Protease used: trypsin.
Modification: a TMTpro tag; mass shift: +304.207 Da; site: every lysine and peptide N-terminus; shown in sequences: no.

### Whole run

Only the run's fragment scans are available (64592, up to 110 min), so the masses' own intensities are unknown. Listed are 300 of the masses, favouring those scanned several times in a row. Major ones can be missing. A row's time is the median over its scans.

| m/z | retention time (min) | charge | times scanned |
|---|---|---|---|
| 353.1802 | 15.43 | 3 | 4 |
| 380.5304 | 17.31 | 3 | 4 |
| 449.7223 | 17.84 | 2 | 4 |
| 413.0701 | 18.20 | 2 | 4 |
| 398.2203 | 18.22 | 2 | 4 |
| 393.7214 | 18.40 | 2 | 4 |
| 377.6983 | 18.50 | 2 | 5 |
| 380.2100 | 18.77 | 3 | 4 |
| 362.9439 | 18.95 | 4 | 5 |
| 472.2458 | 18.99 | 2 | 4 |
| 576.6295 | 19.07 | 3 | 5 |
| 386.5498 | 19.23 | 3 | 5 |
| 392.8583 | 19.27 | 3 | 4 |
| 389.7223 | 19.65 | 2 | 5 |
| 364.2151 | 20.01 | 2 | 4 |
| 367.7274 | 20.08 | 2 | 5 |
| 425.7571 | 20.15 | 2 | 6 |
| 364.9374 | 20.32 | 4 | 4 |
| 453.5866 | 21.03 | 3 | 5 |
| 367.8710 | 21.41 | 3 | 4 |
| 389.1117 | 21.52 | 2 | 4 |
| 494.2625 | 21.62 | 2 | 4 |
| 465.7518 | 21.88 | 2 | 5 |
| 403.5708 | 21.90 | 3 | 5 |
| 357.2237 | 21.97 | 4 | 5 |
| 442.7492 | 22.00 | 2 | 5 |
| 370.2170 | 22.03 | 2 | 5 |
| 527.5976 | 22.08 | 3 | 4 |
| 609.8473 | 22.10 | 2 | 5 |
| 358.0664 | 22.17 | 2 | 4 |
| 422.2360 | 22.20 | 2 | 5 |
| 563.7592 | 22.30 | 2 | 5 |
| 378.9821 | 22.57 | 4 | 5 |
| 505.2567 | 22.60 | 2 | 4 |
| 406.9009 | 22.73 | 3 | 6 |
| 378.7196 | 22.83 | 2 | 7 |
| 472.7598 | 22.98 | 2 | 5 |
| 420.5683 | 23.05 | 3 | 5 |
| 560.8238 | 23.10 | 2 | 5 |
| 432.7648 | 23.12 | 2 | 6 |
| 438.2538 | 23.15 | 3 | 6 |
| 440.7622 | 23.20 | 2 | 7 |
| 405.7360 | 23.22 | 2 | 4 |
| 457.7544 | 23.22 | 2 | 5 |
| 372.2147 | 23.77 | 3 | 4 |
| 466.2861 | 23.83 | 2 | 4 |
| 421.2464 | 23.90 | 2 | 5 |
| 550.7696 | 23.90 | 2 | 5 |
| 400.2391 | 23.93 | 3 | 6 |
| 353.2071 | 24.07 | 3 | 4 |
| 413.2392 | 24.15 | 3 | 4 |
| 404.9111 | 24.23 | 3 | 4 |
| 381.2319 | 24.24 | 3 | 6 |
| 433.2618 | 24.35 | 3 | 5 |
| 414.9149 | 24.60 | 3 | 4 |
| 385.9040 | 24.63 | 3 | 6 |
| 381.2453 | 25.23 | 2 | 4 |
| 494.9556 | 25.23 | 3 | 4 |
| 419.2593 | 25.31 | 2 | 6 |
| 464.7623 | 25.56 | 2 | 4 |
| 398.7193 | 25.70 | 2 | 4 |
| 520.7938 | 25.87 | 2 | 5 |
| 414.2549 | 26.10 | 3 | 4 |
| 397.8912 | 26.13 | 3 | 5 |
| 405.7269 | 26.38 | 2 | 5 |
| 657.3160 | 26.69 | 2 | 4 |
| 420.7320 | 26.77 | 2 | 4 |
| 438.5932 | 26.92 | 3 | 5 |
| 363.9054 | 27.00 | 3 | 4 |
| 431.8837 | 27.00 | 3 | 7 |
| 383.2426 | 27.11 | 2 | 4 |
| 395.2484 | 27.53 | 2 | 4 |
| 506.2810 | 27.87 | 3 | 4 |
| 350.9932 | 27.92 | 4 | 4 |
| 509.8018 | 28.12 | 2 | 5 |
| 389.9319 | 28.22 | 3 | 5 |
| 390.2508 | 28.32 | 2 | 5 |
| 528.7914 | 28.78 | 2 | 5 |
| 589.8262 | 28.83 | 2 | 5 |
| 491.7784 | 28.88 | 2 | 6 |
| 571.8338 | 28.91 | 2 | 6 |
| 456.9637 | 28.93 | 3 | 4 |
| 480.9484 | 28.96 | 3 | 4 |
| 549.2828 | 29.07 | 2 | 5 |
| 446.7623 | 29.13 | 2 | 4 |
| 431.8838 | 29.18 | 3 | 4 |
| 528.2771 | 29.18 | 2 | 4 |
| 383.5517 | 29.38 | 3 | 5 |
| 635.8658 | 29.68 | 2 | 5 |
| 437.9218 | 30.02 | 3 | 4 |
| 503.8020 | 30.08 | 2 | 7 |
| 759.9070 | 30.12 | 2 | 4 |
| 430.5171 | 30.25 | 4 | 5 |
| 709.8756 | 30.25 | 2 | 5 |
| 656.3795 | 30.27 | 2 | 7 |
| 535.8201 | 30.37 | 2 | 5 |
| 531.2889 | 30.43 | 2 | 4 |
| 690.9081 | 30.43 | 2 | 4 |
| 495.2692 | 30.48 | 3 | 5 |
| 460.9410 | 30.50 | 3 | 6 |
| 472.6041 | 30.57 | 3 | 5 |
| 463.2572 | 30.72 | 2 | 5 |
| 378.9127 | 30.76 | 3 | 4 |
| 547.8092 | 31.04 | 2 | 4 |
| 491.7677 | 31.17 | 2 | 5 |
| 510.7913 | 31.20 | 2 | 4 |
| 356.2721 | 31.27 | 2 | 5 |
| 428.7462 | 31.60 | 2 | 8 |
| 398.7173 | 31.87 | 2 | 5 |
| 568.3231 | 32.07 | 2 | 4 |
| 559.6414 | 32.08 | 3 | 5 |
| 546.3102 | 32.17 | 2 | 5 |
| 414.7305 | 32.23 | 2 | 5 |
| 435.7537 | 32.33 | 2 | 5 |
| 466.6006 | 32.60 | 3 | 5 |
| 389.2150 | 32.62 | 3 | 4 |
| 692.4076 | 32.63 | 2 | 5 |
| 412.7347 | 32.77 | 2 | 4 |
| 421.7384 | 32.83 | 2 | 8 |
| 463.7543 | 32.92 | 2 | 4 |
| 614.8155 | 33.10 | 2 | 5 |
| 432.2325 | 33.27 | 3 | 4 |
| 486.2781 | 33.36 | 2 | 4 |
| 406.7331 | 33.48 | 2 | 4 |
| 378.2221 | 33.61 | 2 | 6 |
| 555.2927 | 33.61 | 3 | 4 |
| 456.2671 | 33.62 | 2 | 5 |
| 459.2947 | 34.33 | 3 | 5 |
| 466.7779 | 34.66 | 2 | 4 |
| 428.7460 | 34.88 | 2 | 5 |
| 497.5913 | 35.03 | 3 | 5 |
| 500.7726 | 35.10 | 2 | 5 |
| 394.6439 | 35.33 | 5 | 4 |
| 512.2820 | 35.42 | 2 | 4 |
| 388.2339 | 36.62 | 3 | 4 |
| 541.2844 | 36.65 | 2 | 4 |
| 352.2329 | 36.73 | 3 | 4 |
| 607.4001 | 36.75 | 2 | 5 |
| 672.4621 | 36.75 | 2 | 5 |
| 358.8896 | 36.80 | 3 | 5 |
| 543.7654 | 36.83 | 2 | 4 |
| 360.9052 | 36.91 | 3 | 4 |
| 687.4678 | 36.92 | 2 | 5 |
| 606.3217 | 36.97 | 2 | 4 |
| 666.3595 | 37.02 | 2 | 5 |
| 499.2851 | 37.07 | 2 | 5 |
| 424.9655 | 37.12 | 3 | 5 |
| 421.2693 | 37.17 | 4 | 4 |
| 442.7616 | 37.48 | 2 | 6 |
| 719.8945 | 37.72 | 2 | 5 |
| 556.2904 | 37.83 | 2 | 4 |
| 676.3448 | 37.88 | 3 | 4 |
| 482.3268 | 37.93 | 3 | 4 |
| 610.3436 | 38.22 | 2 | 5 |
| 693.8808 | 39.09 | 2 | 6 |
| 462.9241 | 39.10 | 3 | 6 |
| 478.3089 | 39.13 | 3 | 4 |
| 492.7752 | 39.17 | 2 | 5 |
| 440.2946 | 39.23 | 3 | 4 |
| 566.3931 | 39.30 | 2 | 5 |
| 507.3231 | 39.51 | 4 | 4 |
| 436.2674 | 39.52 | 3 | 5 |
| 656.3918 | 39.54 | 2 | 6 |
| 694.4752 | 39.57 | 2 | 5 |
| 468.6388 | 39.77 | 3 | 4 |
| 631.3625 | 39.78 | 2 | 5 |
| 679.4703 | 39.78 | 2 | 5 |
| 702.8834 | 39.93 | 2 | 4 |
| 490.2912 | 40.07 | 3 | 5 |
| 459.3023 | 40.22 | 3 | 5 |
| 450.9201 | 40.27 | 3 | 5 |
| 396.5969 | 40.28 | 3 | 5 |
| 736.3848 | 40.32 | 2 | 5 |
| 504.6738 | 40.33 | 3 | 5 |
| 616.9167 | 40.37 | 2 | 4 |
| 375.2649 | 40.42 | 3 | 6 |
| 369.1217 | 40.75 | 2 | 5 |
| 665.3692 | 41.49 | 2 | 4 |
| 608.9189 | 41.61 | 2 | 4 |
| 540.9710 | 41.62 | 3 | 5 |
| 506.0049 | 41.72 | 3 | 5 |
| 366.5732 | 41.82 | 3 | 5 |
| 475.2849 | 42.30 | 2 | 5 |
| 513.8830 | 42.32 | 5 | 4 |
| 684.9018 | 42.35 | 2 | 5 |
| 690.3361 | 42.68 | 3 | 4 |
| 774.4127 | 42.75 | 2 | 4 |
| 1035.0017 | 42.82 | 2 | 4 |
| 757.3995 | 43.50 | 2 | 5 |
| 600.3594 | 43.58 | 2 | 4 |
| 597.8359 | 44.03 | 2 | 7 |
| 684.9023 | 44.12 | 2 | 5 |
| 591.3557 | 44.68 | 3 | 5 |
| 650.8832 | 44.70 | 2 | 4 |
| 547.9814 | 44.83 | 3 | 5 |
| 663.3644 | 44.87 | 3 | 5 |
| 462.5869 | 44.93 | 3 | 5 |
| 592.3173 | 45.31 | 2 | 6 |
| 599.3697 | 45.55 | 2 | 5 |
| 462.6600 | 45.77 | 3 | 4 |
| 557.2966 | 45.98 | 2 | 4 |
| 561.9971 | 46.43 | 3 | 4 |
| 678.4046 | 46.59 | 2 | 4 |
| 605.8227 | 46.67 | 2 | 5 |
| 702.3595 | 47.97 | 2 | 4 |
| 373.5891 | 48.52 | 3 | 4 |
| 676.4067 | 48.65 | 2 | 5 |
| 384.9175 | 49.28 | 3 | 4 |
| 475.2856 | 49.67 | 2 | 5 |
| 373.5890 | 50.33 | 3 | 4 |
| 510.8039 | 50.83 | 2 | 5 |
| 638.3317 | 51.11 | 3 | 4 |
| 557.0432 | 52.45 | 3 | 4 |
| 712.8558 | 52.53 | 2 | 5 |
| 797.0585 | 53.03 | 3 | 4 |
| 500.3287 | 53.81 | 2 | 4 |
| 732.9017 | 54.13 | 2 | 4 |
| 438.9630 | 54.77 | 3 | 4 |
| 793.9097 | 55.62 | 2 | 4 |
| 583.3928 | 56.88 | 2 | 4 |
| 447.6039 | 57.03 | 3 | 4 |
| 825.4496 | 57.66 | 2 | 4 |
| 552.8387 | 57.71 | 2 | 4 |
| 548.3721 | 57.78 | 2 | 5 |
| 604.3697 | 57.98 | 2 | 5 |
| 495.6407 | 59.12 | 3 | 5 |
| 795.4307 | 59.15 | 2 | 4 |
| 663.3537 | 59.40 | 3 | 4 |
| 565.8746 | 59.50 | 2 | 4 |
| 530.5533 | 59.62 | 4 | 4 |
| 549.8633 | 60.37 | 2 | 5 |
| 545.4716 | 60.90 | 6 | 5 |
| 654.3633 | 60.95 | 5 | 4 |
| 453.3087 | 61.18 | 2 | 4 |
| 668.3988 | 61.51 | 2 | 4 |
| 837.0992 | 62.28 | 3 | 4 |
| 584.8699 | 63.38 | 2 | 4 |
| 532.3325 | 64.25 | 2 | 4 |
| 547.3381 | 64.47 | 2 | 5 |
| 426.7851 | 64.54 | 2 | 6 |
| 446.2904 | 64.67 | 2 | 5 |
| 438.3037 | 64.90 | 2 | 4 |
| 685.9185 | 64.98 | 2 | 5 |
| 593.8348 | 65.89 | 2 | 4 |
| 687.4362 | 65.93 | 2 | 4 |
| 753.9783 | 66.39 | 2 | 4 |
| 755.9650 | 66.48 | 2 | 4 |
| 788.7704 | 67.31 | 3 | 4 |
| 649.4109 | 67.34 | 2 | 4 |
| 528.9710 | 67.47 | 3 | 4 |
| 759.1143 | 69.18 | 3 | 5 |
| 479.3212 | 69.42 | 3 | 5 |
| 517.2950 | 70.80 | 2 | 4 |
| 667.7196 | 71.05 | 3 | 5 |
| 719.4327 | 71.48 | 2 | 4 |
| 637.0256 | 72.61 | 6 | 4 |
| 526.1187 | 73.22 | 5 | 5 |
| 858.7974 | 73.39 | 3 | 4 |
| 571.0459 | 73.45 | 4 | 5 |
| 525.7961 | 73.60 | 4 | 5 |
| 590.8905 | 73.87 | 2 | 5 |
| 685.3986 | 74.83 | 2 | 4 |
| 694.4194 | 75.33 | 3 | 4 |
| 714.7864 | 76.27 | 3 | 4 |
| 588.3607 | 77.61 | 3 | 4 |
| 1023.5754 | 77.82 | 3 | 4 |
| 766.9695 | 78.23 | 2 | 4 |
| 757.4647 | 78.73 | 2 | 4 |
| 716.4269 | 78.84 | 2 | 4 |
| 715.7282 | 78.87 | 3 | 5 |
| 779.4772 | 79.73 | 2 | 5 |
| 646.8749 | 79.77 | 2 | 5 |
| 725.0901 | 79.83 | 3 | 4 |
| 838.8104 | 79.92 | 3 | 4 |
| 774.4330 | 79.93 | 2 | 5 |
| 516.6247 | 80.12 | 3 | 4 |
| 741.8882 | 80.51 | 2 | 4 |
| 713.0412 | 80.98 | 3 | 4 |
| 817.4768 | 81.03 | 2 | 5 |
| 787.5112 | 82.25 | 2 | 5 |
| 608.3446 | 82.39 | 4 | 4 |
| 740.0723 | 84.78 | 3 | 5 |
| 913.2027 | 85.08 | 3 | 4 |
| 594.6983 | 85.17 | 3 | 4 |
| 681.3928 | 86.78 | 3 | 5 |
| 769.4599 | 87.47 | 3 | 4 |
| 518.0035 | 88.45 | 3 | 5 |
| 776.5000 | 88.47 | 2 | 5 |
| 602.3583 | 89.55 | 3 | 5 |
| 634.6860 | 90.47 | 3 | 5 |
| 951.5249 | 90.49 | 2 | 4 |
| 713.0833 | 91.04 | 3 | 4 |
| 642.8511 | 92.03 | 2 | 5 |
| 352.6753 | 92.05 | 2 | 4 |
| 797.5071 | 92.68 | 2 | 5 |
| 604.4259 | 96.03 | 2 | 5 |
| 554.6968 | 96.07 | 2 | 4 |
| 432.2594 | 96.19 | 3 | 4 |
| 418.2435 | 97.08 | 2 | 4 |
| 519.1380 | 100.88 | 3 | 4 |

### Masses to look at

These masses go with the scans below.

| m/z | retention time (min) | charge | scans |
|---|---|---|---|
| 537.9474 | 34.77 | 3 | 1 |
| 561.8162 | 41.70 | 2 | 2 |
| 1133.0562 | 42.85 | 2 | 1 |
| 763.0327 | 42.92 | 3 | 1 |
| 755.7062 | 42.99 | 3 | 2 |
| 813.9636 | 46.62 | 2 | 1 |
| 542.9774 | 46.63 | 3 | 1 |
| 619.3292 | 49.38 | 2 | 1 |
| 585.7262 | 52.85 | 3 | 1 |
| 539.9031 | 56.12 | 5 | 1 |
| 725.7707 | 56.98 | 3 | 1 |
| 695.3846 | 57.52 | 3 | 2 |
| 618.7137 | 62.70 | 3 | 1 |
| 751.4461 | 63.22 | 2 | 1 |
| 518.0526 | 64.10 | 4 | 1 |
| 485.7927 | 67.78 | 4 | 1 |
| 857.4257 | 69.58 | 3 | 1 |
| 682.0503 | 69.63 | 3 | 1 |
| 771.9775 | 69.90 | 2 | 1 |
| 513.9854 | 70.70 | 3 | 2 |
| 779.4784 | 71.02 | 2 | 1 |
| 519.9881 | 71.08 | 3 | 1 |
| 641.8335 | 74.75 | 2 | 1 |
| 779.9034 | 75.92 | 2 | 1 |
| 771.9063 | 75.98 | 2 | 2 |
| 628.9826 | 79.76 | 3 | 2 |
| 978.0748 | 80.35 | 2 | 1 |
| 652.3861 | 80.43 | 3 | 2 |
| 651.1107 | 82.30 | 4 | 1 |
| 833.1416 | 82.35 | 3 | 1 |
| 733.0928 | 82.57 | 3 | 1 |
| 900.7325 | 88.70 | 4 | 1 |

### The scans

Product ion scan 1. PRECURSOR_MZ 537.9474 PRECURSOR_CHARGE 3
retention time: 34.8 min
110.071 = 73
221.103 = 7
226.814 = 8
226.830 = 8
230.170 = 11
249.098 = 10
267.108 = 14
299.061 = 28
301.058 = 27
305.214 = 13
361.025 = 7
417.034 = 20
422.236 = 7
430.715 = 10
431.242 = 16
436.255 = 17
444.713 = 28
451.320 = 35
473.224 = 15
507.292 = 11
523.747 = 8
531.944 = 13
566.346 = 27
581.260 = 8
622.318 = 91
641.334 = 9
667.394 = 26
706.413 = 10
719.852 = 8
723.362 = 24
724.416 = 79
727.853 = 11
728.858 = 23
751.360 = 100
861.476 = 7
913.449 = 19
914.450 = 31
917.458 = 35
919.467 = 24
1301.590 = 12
Best match: MADEHGTDK (confidence 0.99)
Peak assignments:
mz,ion
751.360,b4
622.318,b3
724.416,y4
110.071,Imm-H
451.320,y1
444.713,b5(2+)
566.346,y2
667.394,y3
723.362,a4
436.255,b1
431.242,y5(2+)
473.224,b6(2+)
267.108,internal EH
305.214,tag ion
531.944,precursor-H2O(3+)
507.292,b2
249.098,internal EH-H2O
581.260,b8(2+)
523.747,b7(2+)
422.236,y5-H2O(2+)
861.476,y5

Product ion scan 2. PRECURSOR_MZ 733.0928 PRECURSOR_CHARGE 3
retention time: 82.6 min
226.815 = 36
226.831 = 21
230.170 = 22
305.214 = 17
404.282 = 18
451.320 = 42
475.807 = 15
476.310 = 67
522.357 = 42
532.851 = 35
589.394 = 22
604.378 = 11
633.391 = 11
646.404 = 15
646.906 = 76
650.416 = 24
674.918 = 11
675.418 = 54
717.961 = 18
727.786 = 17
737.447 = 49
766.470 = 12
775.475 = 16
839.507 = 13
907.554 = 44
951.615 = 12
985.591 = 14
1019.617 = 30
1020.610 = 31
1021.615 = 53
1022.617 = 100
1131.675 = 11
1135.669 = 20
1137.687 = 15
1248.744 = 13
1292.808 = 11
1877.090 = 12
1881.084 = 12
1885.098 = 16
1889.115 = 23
Best match: none found
Some peaks fit a peptide that may have been co-isolated: VKDLLDGLSQAK (3+), giving y1 451.320, y2 522.357, y3 650.416, y4 737.447, y6 907.554, b3 951.615, y8 1135.669, y9 1248.744, b6 1292.808

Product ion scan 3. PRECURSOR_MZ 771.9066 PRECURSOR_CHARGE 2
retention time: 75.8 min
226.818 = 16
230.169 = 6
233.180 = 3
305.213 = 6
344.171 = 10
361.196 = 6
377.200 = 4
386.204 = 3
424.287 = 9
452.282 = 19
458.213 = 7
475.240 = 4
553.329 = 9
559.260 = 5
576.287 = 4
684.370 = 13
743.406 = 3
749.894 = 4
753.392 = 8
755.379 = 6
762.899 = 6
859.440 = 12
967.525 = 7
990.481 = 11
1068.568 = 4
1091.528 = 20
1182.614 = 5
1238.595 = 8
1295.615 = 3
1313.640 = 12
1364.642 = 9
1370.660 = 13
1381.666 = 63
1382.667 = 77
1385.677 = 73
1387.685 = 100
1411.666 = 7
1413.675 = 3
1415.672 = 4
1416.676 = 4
Best match: FTMSPVTNWR (confidence 0.99)
Peak assignments:
mz,ion
1091.528,y9
452.282,b1
684.370,b3
859.440,y7
990.481,y8
344.171,y2-NH3
553.329,b2
424.287,a1
753.392,b4-H2O
967.525,b6
458.213,y3-NH3
755.379,y6-NH3
305.213,tag ion
361.196,y2
762.899,precursor-H2O(2+)
1182.614,b8
559.260,y4-NH3
475.240,y3
576.287,y4
1068.568,b7

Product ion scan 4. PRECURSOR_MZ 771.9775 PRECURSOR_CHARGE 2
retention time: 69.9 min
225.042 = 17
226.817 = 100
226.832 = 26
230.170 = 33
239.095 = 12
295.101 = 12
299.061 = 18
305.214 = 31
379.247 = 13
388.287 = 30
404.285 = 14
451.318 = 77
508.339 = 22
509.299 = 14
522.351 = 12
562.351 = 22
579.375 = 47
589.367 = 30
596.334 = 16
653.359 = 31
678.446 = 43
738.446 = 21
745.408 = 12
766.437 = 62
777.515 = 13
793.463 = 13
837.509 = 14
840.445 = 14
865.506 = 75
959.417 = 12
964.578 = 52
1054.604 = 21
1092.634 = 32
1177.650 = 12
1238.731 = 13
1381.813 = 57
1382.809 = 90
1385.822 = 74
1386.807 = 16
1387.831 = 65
Best match: GFSGLVVQK (confidence 0.99)
Peak assignments:
mz,ion
451.318,y1
865.506,b6
766.437,b5
964.578,b7
579.375,y2
678.446,y3
1092.634,b8
653.359,b4
305.214,tag ion
562.351,y2-NH3
738.446,a5
596.334,b3
509.299,b2
837.509,a6
777.515,y4

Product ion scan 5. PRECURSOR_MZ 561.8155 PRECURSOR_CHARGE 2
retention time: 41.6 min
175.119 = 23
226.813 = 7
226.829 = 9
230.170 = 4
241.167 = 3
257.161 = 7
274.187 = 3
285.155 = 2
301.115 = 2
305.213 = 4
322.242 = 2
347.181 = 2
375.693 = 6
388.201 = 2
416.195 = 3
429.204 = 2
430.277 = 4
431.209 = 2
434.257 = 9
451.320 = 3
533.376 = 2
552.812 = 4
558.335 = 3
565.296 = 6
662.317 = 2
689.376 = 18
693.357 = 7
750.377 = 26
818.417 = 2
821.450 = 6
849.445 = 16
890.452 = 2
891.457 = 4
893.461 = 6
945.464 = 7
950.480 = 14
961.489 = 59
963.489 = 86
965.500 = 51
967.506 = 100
Best match: EMQGVVR (confidence 0.99)
Peak assignments:
mz,ion
750.377,b4
175.119,y1
689.376,y6
849.445,b5
434.257,b1
257.161,y2-NH3
693.357,b3
821.450,a5
565.296,b2
305.213,tag ion
552.812,precursor-H2O(2+)
430.277,y4
274.187,y2
558.335,y5
416.195,internal MQGV
285.155,internal QGV

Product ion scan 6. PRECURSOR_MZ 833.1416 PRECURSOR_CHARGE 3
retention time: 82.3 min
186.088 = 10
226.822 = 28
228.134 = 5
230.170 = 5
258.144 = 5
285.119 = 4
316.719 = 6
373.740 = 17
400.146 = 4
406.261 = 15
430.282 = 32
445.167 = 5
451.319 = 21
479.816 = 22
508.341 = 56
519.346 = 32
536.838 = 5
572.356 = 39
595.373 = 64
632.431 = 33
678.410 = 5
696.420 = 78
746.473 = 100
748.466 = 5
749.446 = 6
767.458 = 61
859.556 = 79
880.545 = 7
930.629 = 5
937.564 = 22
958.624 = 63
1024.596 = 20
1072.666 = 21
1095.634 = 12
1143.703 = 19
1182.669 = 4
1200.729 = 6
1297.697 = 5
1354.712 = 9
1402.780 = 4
Best match: TILNLVNAGN(+0.98)SASGLATSGK (confidence 0.98)
Peak assignments:
mz,ion
746.473,b4
859.556,b5
696.420,y4
595.373,y3
958.624,b6
767.458,y5
508.341,y2
632.431,b3
519.346,b2
937.564,y7
1072.666,b7
451.319,y1
1024.596,y8
1143.703,b8
406.261,b1
1095.634,y9
186.088,internal NA
1354.712,y12
880.545,y6
1200.729,b9
749.446,y5-H2O
258.144,internal SGL
930.629,a6
228.134,internal LN
1297.697,y11
678.410,y4-H2O
1182.669,y10
1402.780,b11

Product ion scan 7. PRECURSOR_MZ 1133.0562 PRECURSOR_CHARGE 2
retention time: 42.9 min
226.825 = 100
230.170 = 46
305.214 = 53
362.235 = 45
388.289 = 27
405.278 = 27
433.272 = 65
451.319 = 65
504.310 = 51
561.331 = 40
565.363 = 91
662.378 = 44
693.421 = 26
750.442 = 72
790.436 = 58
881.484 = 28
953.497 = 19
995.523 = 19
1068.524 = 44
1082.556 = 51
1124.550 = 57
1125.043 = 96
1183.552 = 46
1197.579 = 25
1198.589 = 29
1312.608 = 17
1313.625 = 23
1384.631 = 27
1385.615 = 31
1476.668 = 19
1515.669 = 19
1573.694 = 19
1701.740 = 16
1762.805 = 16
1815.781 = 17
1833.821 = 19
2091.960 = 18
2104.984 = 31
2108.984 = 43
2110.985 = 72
Best match: GAAGTQYDDSNMGQNK (confidence 0.99)
Peak assignments:
mz,ion
1125.043,precursor-NH3(2+) isotope
565.363,y2
750.442,y4
451.319,y1
433.272,b2
790.436,b6
1124.550,precursor-NH3(2+)
305.214,tag ion
1082.556,y7
504.310,b3
1183.552,b9
362.235,b1
1068.524,b8
662.378,b5
561.331,b4
1198.589,y8 isotope
881.484,y5
1384.631,b11
405.278,a2
693.421,y3
1197.579,y8
953.497,b7
995.523,y6
1515.669,b12
1312.608,y9

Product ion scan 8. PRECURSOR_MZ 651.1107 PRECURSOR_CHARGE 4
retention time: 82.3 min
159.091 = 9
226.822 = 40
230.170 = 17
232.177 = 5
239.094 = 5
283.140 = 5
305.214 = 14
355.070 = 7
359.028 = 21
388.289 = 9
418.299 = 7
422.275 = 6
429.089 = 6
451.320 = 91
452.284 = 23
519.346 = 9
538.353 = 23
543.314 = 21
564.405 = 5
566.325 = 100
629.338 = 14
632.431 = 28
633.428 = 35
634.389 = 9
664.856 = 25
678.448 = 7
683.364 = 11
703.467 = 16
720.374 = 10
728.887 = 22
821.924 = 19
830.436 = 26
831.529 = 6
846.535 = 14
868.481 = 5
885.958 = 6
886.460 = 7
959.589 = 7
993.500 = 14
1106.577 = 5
Best match: ITLAQQWQAGDSIWSRPAIR (confidence 0.99)
Peak assignments:
mz,ion
632.431,b3
664.856,y12(2+)
728.887,y13(2+)
543.314,y9(2+)
821.924,y14(2+)
703.467,b4
629.338,y11(2+)
305.214,tag ion
720.374,y13-NH3(2+)
159.091,Imm-W
519.346,b2
886.460,y15(2+) isotope
959.589,b6
418.299,b1
831.529,b5
885.958,y15(2+)
868.481,y7-NH3
Apparently also in the isolation window: GYSAFYIPANIK (3+), giving y1 451.320, y2 564.405, y3 678.448, b4 683.364, b5 830.436, y5 846.535, b6 993.500

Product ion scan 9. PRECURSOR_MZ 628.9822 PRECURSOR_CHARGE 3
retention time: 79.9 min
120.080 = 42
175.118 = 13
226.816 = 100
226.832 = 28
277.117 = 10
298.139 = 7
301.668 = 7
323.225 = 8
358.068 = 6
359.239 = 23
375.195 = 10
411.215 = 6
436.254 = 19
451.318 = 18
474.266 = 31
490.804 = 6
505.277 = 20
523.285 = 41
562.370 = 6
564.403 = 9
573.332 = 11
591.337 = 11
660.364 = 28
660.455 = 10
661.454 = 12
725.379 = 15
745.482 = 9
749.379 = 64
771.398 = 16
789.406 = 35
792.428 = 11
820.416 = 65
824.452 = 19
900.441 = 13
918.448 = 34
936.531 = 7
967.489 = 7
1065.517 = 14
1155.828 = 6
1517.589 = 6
Best match: MSPEAFEESVDAIR (confidence 0.99)
Peak assignments:
mz,ion
820.416,b5
749.379,b4
120.080,Imm-F
523.285,b2
789.406,y7
918.448,y8
474.266,y4
660.364,y6
359.239,y3
505.277,b2-H2O
436.254,b1
771.398,y7-H2O
1065.517,y9
900.441,y8-H2O
175.118,y1
573.332,y5
277.117,internal FE
298.139,internal PEA
967.489,b6

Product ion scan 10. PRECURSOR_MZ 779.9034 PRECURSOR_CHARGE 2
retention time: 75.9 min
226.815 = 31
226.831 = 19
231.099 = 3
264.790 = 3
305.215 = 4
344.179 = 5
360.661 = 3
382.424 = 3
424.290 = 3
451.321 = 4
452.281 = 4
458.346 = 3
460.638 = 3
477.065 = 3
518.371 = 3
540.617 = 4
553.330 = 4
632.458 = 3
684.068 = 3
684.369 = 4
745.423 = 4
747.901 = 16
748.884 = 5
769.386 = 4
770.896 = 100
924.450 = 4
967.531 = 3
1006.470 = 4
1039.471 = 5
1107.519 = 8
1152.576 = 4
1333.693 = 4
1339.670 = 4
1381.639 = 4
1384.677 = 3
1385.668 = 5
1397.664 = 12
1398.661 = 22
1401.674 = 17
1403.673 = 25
Best match: FTMSPVTNW(+15.99)R (confidence 0.35); alternatively FTM(+15.99)SPVTNWR (confidence 0.20)
The peaks do not settle the modification site.
Peak assignments, assuming the first:
mz,ion
770.896,precursor-H2O(2+)
1107.519,y9
553.330,b2
1006.470,y8
452.281,b1
305.215,tag ion
684.369,b3
424.290,a1
1384.677,b9
967.531,b6

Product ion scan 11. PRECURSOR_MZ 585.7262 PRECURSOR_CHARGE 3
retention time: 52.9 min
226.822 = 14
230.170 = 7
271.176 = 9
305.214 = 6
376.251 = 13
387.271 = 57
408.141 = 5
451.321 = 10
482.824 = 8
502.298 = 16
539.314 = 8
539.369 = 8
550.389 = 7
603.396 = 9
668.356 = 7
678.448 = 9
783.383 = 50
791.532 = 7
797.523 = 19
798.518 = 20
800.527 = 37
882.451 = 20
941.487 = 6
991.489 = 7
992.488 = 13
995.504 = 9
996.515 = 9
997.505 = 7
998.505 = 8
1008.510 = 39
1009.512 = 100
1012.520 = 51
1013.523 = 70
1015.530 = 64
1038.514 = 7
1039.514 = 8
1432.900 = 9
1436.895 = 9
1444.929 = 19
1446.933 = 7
Best match: QKVIQVK (confidence 0.90)
Peak assignments:
mz,ion
451.321,y1
603.396,b5(2+)
678.448,y3
482.824,b3(2+)
539.369,b4(2+)
550.389,y2
791.532,y4
305.214,tag ion
Apparently also in the isolation window: AYEDVIR (2+), giving y3 387.271, y4 502.298, b2 539.314, b3 668.356, b4 783.383, b5 882.451

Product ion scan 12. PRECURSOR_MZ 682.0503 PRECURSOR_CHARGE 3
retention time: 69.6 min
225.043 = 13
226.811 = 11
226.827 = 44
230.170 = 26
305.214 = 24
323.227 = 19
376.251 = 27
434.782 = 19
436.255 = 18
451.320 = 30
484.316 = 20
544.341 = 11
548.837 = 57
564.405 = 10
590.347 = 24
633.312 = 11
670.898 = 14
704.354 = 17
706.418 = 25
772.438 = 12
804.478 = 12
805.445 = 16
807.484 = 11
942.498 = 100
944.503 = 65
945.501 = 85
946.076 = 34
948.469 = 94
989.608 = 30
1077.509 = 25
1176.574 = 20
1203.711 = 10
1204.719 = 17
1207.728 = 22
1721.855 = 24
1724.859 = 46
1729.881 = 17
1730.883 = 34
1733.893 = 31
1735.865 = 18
Best match: MKVEPFAMVNNR (confidence 0.99)
Peak assignments:
mz,ion
948.469,y8
548.837,b4(2+)
1077.509,y9
706.418,b7(2+)
305.214,tag ion
1176.574,y10
484.316,b3(2+)
434.782,b2(2+)
436.255,b1
704.354,y6
670.898,b6(2+)
633.312,y5

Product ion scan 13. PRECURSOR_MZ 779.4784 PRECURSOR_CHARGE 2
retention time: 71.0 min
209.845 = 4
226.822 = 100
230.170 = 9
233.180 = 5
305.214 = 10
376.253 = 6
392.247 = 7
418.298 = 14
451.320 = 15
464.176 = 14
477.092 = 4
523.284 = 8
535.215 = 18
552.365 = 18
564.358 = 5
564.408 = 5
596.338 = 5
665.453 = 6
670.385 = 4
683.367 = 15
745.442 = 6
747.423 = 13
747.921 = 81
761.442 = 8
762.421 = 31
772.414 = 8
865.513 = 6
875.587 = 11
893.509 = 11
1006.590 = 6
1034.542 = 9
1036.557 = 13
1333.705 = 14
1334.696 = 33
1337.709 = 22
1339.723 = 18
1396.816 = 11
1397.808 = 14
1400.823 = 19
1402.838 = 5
Best match: SFGSPLITK (confidence 0.99)
Peak assignments:
mz,ion
552.365,y2
683.367,b4
451.320,y1
893.509,b6
875.587,y5
305.214,tag ion
392.247,b1
665.453,y3
1006.590,b7
865.513,a6
596.338,b3

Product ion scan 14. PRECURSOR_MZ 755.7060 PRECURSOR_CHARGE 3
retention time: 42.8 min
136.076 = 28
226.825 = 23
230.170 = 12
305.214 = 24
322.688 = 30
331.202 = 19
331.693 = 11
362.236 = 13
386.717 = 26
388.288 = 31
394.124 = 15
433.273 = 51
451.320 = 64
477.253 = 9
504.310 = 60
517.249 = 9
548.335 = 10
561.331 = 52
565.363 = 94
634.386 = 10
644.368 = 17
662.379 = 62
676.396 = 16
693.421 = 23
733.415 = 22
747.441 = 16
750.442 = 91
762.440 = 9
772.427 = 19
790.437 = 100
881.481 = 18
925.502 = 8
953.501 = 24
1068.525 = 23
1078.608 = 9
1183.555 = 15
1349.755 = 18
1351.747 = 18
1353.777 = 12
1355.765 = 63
Same neutral mass as scan 7, in a different charge state and at about the same time. The peaks in common include scan 7's b7, b8, b9, y1, y2, y3, y4 and y5.
Best match: GAAGTQYDDSNMGQNK (confidence 0.99)
Peak assignments:
mz,ion
790.437,b6
565.363,y2
750.442,y4
451.320,y1
662.379,b5
504.310,b3
561.331,b4
433.273,b2
136.076,Imm-Y
305.214,tag ion
953.501,b7
1068.525,b8
693.421,y3
733.415,y4-NH3
772.427,b6-H2O
881.481,y5
644.368,b5-H2O
676.396,y3-NH3
394.124,internal YDD
1183.555,b9
362.236,b1
634.386,a5
548.335,y2-NH3
762.440,a6
925.502,a7

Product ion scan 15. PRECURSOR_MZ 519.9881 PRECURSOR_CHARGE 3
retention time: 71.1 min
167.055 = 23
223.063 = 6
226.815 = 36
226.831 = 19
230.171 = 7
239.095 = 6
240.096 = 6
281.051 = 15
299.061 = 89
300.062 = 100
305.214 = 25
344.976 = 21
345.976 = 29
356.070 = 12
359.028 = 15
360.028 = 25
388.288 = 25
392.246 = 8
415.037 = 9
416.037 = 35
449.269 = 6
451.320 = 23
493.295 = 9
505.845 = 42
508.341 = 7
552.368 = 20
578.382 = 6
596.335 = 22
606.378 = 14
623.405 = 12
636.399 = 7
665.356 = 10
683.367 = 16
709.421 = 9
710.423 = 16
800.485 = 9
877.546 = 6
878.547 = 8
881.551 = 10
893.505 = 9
Same neutral mass as scan 13, in a different charge state and at about the same time. Recurring here: scan 13's b1, b3, b4, b6, y1 and y2.
Best match: SFGSPLITK (confidence 0.90)
Peak assignments:
mz,ion
305.214,tag ion
451.320,y1
596.335,b3
552.368,y2
683.367,b4
665.356,b4-H2O
893.505,b6
392.246,b1

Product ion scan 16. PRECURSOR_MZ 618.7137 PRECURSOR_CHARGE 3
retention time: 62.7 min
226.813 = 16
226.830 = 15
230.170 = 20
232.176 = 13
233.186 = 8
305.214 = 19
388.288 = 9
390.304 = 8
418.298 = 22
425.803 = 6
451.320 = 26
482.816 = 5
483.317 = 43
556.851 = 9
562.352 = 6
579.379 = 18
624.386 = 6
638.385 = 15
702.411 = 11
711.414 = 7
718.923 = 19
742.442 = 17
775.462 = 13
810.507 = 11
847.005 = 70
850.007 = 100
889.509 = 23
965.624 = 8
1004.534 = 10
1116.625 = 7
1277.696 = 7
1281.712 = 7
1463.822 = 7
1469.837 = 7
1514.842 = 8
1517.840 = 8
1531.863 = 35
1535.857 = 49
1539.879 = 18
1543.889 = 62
Best match: IKDFYQK (confidence 0.99)
Peak assignments:
mz,ion
483.317,b3(2+)
451.320,y1
889.509,y4
418.298,b1
305.214,tag ion
718.923,y6(2+)
579.379,y2
742.442,y3
638.385,b5(2+)
702.411,b6(2+)
1004.534,y5
556.851,b4(2+)
965.624,b3
390.304,a1
425.803,b2(2+)
562.352,y2-NH3

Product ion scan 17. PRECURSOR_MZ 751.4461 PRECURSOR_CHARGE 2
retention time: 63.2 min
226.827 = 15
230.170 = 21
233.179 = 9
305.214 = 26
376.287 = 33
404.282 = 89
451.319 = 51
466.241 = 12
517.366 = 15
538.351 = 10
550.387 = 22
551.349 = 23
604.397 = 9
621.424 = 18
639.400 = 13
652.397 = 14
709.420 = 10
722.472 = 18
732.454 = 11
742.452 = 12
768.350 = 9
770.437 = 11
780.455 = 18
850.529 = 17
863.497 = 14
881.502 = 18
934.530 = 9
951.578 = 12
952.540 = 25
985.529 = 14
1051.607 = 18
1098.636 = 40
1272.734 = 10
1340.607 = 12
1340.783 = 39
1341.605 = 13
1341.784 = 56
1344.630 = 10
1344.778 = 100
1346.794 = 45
Best match: VLSQMTSK (confidence 0.99)
Peak assignments:
mz,ion
404.282,b1
451.319,y1
376.287,a1
305.214,tag ion
517.366,b2
863.497,b5
985.529,y6
639.400,y3
732.454,b4
770.437,y4
538.351,y2
604.397,b3
Apparently also in the isolation window: VFTGATAVK (2+), giving y2 550.387, b2 551.349, y3 621.424, b3 652.397, b4 709.420, y4 722.472, b5 780.455, y6 850.529, b6 881.502, y7 951.578, b7 952.540, b8 1051.607

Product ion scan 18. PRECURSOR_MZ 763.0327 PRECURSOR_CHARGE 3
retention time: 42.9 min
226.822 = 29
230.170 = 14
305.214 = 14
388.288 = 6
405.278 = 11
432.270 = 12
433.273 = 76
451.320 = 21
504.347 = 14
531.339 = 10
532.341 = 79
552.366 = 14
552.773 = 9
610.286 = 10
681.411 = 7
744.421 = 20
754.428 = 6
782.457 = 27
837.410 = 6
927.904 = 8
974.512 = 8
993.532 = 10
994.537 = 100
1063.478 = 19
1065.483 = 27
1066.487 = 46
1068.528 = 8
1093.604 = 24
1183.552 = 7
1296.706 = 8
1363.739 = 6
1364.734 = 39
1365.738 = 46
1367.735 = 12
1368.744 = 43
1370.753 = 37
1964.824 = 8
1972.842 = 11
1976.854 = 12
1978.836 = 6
Best match: unassigned

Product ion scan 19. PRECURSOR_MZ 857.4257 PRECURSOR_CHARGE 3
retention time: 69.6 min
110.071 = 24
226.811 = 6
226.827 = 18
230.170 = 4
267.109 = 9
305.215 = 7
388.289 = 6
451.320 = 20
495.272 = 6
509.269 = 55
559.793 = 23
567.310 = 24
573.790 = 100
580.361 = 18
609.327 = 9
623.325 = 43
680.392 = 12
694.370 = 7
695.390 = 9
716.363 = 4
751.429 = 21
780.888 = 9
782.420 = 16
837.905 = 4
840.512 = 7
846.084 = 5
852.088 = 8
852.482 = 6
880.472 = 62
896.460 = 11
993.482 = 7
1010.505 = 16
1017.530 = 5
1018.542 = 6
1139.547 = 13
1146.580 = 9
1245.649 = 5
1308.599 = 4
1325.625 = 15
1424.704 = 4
Best match: FDIAEHEVWENNSDEK (confidence 0.99)
Peak assignments:
mz,ion
573.790,b7(2+)
880.472,b5
509.269,b6(2+)
623.325,b8(2+)
567.310,b2
110.071,Imm-H
751.429,b4
451.320,y1
580.361,y2
1010.505,y6
782.420,y4
1325.625,y8
1139.547,y7
680.392,b3
896.460,y5
1146.580,b7
695.390,y3
267.109,internal EH
780.888,b10(2+)
305.215,tag ion
993.482,y6-NH3
852.482,a5
1018.542,b6 isotope
1245.649,b8
1017.530,b6
837.905,b11(2+)
1424.704,y9
1308.599,y8-NH3
716.363,b9(2+)

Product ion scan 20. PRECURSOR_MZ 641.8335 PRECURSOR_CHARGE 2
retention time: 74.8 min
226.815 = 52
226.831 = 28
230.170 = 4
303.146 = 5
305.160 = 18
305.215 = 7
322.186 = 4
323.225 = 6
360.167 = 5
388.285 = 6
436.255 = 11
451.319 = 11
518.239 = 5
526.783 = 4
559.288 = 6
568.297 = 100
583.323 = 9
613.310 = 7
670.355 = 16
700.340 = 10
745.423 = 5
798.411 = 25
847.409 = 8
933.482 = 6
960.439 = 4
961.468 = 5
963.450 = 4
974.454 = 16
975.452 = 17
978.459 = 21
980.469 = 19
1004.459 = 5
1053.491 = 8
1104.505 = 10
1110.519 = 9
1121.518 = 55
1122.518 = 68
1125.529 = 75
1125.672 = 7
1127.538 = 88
Best match: MFSAGYRF (confidence 0.99)
Peak assignments:
mz,ion
798.411,b5
305.160,y2-NH3
670.355,b3
436.255,b1
700.340,y6
583.323,b2
847.409,y7
613.310,y5
305.215,tag ion
933.482,a6
559.288,b7(2+)
961.468,b6
322.186,y2

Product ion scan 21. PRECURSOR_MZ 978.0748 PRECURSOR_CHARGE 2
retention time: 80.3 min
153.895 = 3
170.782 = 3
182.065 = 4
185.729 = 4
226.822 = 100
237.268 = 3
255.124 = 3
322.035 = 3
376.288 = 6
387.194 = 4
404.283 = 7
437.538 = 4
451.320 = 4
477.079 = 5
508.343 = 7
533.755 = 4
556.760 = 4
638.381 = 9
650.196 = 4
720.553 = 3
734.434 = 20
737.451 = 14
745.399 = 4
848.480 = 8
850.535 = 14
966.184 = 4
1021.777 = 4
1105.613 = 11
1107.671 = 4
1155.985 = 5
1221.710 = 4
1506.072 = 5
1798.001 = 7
Best match: VSFVIGTVNPEGK (confidence 0.99)
Peak assignments:
mz,ion
734.434,y4
737.451,b4
850.535,b5
1105.613,y8
638.381,b3
848.480,y5
404.283,b1
508.343,y2
376.288,a1
1107.671,b8
1221.710,b9
451.320,y1

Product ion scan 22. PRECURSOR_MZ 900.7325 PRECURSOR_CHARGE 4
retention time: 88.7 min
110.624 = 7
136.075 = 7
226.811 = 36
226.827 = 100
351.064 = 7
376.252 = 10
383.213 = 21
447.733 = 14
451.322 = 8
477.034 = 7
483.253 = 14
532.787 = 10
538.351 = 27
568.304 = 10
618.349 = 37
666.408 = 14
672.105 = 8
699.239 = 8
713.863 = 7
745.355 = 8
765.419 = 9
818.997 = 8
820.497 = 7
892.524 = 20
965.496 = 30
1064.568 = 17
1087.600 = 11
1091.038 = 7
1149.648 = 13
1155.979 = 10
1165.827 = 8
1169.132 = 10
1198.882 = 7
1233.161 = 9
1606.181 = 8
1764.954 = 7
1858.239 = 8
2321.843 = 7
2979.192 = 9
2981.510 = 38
Best match: AQNFEAVAQYQFDFGLRPSLAYLQSK (confidence 0.99)
Peak assignments:
mz,ion
618.349,b3
965.496,b6
538.351,y2
892.524,y13(2+)
1064.568,b7
666.408,y3
1087.600,y16(2+)
376.252,b1
1169.132,y17(2+)
1233.161,y18(2+)
765.419,b4
818.997,y12(2+)
451.322,y1
136.075,Imm-Y

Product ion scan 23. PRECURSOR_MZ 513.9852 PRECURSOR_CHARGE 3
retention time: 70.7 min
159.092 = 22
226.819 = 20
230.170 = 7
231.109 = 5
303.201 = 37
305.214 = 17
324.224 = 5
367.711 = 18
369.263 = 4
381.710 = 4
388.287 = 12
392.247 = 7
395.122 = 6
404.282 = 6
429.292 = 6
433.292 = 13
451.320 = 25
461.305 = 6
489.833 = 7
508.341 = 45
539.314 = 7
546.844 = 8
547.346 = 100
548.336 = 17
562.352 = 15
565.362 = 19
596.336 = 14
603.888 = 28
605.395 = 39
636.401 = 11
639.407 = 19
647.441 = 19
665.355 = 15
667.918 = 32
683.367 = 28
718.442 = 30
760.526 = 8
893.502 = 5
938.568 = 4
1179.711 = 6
Relative to scan 13, the neutral mass is about 18.01 Da lighter. The peaks in common include scan 13's b1, b3, b4, b6 and y1. Shifted by that mass: scan 13's y3 to 647.441.
Best match: SFGSPLIT(-18.01)K (confidence 0.90)
Peak assignments:
mz,ion
683.367,b4
451.320,y1
647.441,y3
305.214,tag ion
665.355,b4-H2O
596.336,b3
760.526,y4
539.314,b2
392.247,b1
429.292,y5(2+)
324.224,y3(2+)
893.502,b6

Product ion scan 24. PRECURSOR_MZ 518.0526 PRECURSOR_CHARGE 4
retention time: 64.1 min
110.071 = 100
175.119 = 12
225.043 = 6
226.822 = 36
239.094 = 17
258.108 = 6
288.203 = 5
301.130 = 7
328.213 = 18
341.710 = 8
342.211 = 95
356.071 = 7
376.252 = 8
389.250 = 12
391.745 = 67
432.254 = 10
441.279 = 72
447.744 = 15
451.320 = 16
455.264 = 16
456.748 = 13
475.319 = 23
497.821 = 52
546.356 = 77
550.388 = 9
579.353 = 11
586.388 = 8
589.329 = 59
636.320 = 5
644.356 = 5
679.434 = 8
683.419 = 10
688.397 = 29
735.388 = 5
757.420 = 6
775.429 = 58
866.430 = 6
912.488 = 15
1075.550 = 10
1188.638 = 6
Best match: LGAHVVLYHSVAETLR (confidence 0.99)
Peak assignments:
mz,ion
110.071,Imm-H
342.211,b4(2+)
546.356,b3
441.279,b6(2+)
391.745,b5(2+)
589.329,y5
775.429,y7
497.821,b7(2+)
688.397,y6
475.319,b2
447.744,y8-H2O(2+)
912.488,y8
456.748,y8(2+)
389.250,y3
175.119,y1
579.353,b8(2+)
683.419,b4
1075.550,y9
432.254,b9(3+)
301.130,internal YH
1188.638,y10
757.420,y7-H2O
288.203,y2
644.356,y11(2+)

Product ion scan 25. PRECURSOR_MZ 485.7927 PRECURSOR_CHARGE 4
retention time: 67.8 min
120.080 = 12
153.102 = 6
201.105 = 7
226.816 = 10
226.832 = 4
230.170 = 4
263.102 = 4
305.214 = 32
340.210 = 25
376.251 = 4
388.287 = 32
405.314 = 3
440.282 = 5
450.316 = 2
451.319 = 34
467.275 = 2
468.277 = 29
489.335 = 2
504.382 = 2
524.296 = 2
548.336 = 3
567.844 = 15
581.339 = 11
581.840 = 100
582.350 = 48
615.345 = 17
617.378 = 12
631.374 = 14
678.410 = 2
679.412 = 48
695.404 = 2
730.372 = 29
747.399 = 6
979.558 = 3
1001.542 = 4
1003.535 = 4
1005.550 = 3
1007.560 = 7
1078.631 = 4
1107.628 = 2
Best match: YFDKVPMK (confidence 0.99)
Peak assignments:
mz,ion
581.840,b4(2+)
679.412,y3
451.319,y1
305.214,tag ion
468.277,b1
730.372,b3
340.210,y3(2+)
615.345,b2
631.374,b5(2+)
120.080,Imm-F
440.282,a1
263.102,internal FD
548.336,internal DK
695.404,internal FDK

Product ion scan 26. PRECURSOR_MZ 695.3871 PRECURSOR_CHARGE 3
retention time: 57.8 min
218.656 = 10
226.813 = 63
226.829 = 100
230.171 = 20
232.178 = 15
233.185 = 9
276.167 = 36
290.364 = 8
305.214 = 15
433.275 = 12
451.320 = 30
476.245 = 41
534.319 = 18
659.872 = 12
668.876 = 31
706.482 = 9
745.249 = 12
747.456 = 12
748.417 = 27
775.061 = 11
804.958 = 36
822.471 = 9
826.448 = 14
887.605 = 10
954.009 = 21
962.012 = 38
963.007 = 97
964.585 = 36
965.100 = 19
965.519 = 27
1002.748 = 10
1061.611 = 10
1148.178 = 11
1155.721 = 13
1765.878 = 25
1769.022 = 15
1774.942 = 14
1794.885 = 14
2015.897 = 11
Best match: QTVDEALKDAQ(+0.98)TR (confidence 0.98)
Peak assignments:
mz,ion
476.245,y4
804.958,b9(2+)
276.167,y2
668.876,y9(2+)
748.417,b4
534.319,b2
305.214,tag ion
826.448,y12(2+)
433.275,b1
747.456,b8(2+)
659.872,y9-H2O(2+)

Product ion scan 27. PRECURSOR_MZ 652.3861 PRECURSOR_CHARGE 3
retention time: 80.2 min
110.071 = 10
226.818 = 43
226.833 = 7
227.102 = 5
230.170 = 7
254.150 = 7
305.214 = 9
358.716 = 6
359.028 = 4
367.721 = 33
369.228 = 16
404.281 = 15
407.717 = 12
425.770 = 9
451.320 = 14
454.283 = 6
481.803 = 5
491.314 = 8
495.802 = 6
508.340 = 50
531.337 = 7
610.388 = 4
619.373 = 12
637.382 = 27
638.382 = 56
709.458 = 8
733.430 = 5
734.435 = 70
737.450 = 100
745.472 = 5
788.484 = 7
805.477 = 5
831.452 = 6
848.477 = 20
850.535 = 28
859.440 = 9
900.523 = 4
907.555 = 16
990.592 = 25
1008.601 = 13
The same neutral mass as scan 21, at another charge and at about the same time. Recurring here: that scan's b1, b3, b4, b5, y1, y2, y4 and y5.
Best match: VSFVIGTVNPEGK (confidence 0.99)
Peak assignments:
mz,ion
737.450,b4
734.435,y4
638.382,b3
508.340,y2
367.721,y4(2+)
850.535,b5
637.382,y3
990.592,b7-H2O
848.477,y5
907.555,b6
404.281,b1
451.320,y1
1008.601,b7
619.373,y3-H2O
305.214,tag ion
709.458,a4
491.314,b2
358.716,y4-H2O(2+)
831.452,y5-NH3
227.102,internal PE
610.388,a3

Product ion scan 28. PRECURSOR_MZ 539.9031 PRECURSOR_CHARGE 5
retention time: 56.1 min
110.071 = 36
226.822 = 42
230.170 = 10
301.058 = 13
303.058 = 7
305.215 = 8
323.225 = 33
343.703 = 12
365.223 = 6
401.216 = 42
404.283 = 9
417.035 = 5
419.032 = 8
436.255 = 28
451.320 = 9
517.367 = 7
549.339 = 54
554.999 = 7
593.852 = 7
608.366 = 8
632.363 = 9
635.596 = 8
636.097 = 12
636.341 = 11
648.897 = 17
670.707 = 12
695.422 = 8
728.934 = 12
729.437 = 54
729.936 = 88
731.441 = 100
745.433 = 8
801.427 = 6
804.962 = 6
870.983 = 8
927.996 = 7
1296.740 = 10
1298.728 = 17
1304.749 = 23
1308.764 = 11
Best match: no peptide assigned

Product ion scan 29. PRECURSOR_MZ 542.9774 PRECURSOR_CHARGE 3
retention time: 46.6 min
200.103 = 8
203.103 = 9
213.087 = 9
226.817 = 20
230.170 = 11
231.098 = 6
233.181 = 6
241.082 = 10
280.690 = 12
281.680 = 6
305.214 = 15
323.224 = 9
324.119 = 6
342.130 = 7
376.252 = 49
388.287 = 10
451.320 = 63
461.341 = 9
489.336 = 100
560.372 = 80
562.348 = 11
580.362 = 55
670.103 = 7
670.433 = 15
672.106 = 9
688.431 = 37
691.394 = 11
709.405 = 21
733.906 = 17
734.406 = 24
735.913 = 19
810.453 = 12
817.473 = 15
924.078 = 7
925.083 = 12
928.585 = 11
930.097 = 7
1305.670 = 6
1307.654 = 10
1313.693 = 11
Best match: AIAQETEEK (confidence 0.99)
Peak assignments:
mz,ion
489.336,b2
560.372,b3
451.320,y1
580.362,y2
376.252,b1
688.431,b4
709.405,y3
305.214,tag ion
817.473,b5
810.453,y4
562.348,y2-H2O
691.394,y3-H2O
461.341,a2
213.087,internal ET-H2O
203.103,internal ET-CO
200.103,internal AQ
231.098,internal ET
281.680,y2-H2O(2+)

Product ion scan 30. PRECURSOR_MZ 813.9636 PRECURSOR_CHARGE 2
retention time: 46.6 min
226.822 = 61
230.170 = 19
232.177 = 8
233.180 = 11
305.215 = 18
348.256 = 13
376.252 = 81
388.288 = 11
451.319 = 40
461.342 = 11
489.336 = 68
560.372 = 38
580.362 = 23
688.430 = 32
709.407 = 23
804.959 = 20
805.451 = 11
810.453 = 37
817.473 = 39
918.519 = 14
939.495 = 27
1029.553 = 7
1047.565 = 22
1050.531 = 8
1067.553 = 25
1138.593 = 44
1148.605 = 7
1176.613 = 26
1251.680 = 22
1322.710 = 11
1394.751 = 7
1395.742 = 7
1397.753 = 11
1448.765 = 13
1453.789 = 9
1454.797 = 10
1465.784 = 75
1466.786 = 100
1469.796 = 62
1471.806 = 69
The same neutral mass as scan 29, in a different charge state and at about the same time. Recurring here: that scan's b2, b3, b4, b5, y1, y2, y3 and y4.
Best match: AIAQETEEK (confidence 0.99)
Peak assignments:
mz,ion
376.252,b1
489.336,b2
1138.593,y7
451.319,y1
817.473,b5
560.372,b3
810.453,y4
688.430,b4
939.495,y5
1176.613,b8
1067.553,y6
709.407,y3
580.362,y2
1251.680,y8
1047.565,b7
804.959,precursor-H2O(2+)
305.215,tag ion
918.519,b6
348.256,a1
805.451,precursor-NH3(2+)
461.342,a2
1050.531,y6-NH3
1029.553,b7-H2O
1148.605,a8

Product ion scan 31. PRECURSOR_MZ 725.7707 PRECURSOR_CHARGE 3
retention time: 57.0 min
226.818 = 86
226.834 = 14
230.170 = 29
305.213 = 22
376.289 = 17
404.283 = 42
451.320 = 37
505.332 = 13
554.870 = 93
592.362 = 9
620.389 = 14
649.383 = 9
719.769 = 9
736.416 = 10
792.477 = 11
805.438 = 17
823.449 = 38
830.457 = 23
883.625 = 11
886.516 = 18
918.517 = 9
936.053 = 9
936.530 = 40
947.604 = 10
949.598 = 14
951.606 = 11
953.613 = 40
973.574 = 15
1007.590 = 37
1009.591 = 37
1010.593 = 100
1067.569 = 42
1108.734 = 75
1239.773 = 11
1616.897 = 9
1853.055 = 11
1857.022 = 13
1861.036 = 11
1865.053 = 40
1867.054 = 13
Best match: VTSGSSLMPQKK (confidence 0.99)
Peak assignments:
mz,ion
554.870,y4(2+)
1108.734,y4
1067.569,b8
404.283,b1
936.530,b7
823.449,b6
451.320,y1
305.213,tag ion
886.516,y11(2+)
805.438,b6-H2O
376.289,a1
620.389,y5(2+)
505.332,b2
1239.773,y5
883.625,y2
792.477,y9(2+)
736.416,b5
918.517,b7-H2O
649.383,b4
719.769,precursor-H2O(3+)
592.362,b3

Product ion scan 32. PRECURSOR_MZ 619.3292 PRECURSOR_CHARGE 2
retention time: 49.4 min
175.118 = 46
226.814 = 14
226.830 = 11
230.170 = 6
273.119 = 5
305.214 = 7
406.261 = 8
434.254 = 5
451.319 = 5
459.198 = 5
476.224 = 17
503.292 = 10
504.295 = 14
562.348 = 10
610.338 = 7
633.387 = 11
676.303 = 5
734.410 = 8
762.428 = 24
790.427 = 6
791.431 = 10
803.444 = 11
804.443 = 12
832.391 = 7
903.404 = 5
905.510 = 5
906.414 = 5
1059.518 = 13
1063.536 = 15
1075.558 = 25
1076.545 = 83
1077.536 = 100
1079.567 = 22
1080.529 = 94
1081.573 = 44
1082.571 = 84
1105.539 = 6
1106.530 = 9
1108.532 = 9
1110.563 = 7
Best match: TGVAEWDR (confidence 0.99)
Peak assignments:
mz,ion
175.118,y1
762.428,b5
476.224,y3
1063.536,b7
633.387,b4
562.348,b3
406.261,b1
832.391,y7
305.214,tag ion
273.119,y2-NH3
459.198,y3-NH3
676.303,y5

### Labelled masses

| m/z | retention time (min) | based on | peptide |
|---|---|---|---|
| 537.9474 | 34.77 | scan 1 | MADEHGTDK |
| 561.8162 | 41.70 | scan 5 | EMQGVVR |
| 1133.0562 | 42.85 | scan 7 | GAAGTQYDDSNMGQNK |
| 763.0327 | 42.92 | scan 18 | no label |
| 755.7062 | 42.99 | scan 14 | GAAGTQYDDSNMGQNK |
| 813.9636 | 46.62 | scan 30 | AIAQETEEK |
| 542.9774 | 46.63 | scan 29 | AIAQETEEK |
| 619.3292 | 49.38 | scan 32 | TGVAEWDR |
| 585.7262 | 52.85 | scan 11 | QKVIQVK |
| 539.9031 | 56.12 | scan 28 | no label |
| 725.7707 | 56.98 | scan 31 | VTSGSSLMPQKK |
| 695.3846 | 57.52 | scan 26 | QTVDEALKDAQ(+0.98)TR |
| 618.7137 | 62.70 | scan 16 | IKDFYQK |
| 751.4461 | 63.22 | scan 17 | VLSQMTSK |
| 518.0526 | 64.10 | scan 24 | LGAHVVLYHSVAETLR |
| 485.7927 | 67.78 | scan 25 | YFDKVPMK |
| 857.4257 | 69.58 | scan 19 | FDIAEHEVWENNSDEK |
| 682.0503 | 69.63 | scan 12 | MKVEPFAMVNNR |
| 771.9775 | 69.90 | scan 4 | GFSGLVVQK |
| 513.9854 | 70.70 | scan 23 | SFGSPLIT(-18.01)K |
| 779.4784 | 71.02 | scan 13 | SFGSPLITK |
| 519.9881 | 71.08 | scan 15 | SFGSPLITK |
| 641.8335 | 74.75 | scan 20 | MFSAGYRF |
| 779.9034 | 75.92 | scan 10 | FTMSPVTNW(+15.99)R (only a guess) |
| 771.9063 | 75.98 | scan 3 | FTMSPVTNWR |
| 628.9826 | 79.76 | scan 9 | MSPEAFEESVDAIR |
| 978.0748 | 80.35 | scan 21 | VSFVIGTVNPEGK |
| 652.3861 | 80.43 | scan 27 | VSFVIGTVNPEGK |
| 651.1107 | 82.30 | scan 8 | ITLAQQWQAGDSIWSRPAIR |
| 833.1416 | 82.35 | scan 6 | TILNLVNAGN(+0.98)SASGLATSGK |
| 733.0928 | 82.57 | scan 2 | no label |
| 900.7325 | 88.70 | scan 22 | AQNFEAVAQYQFDFGLRPSLAYLQSK |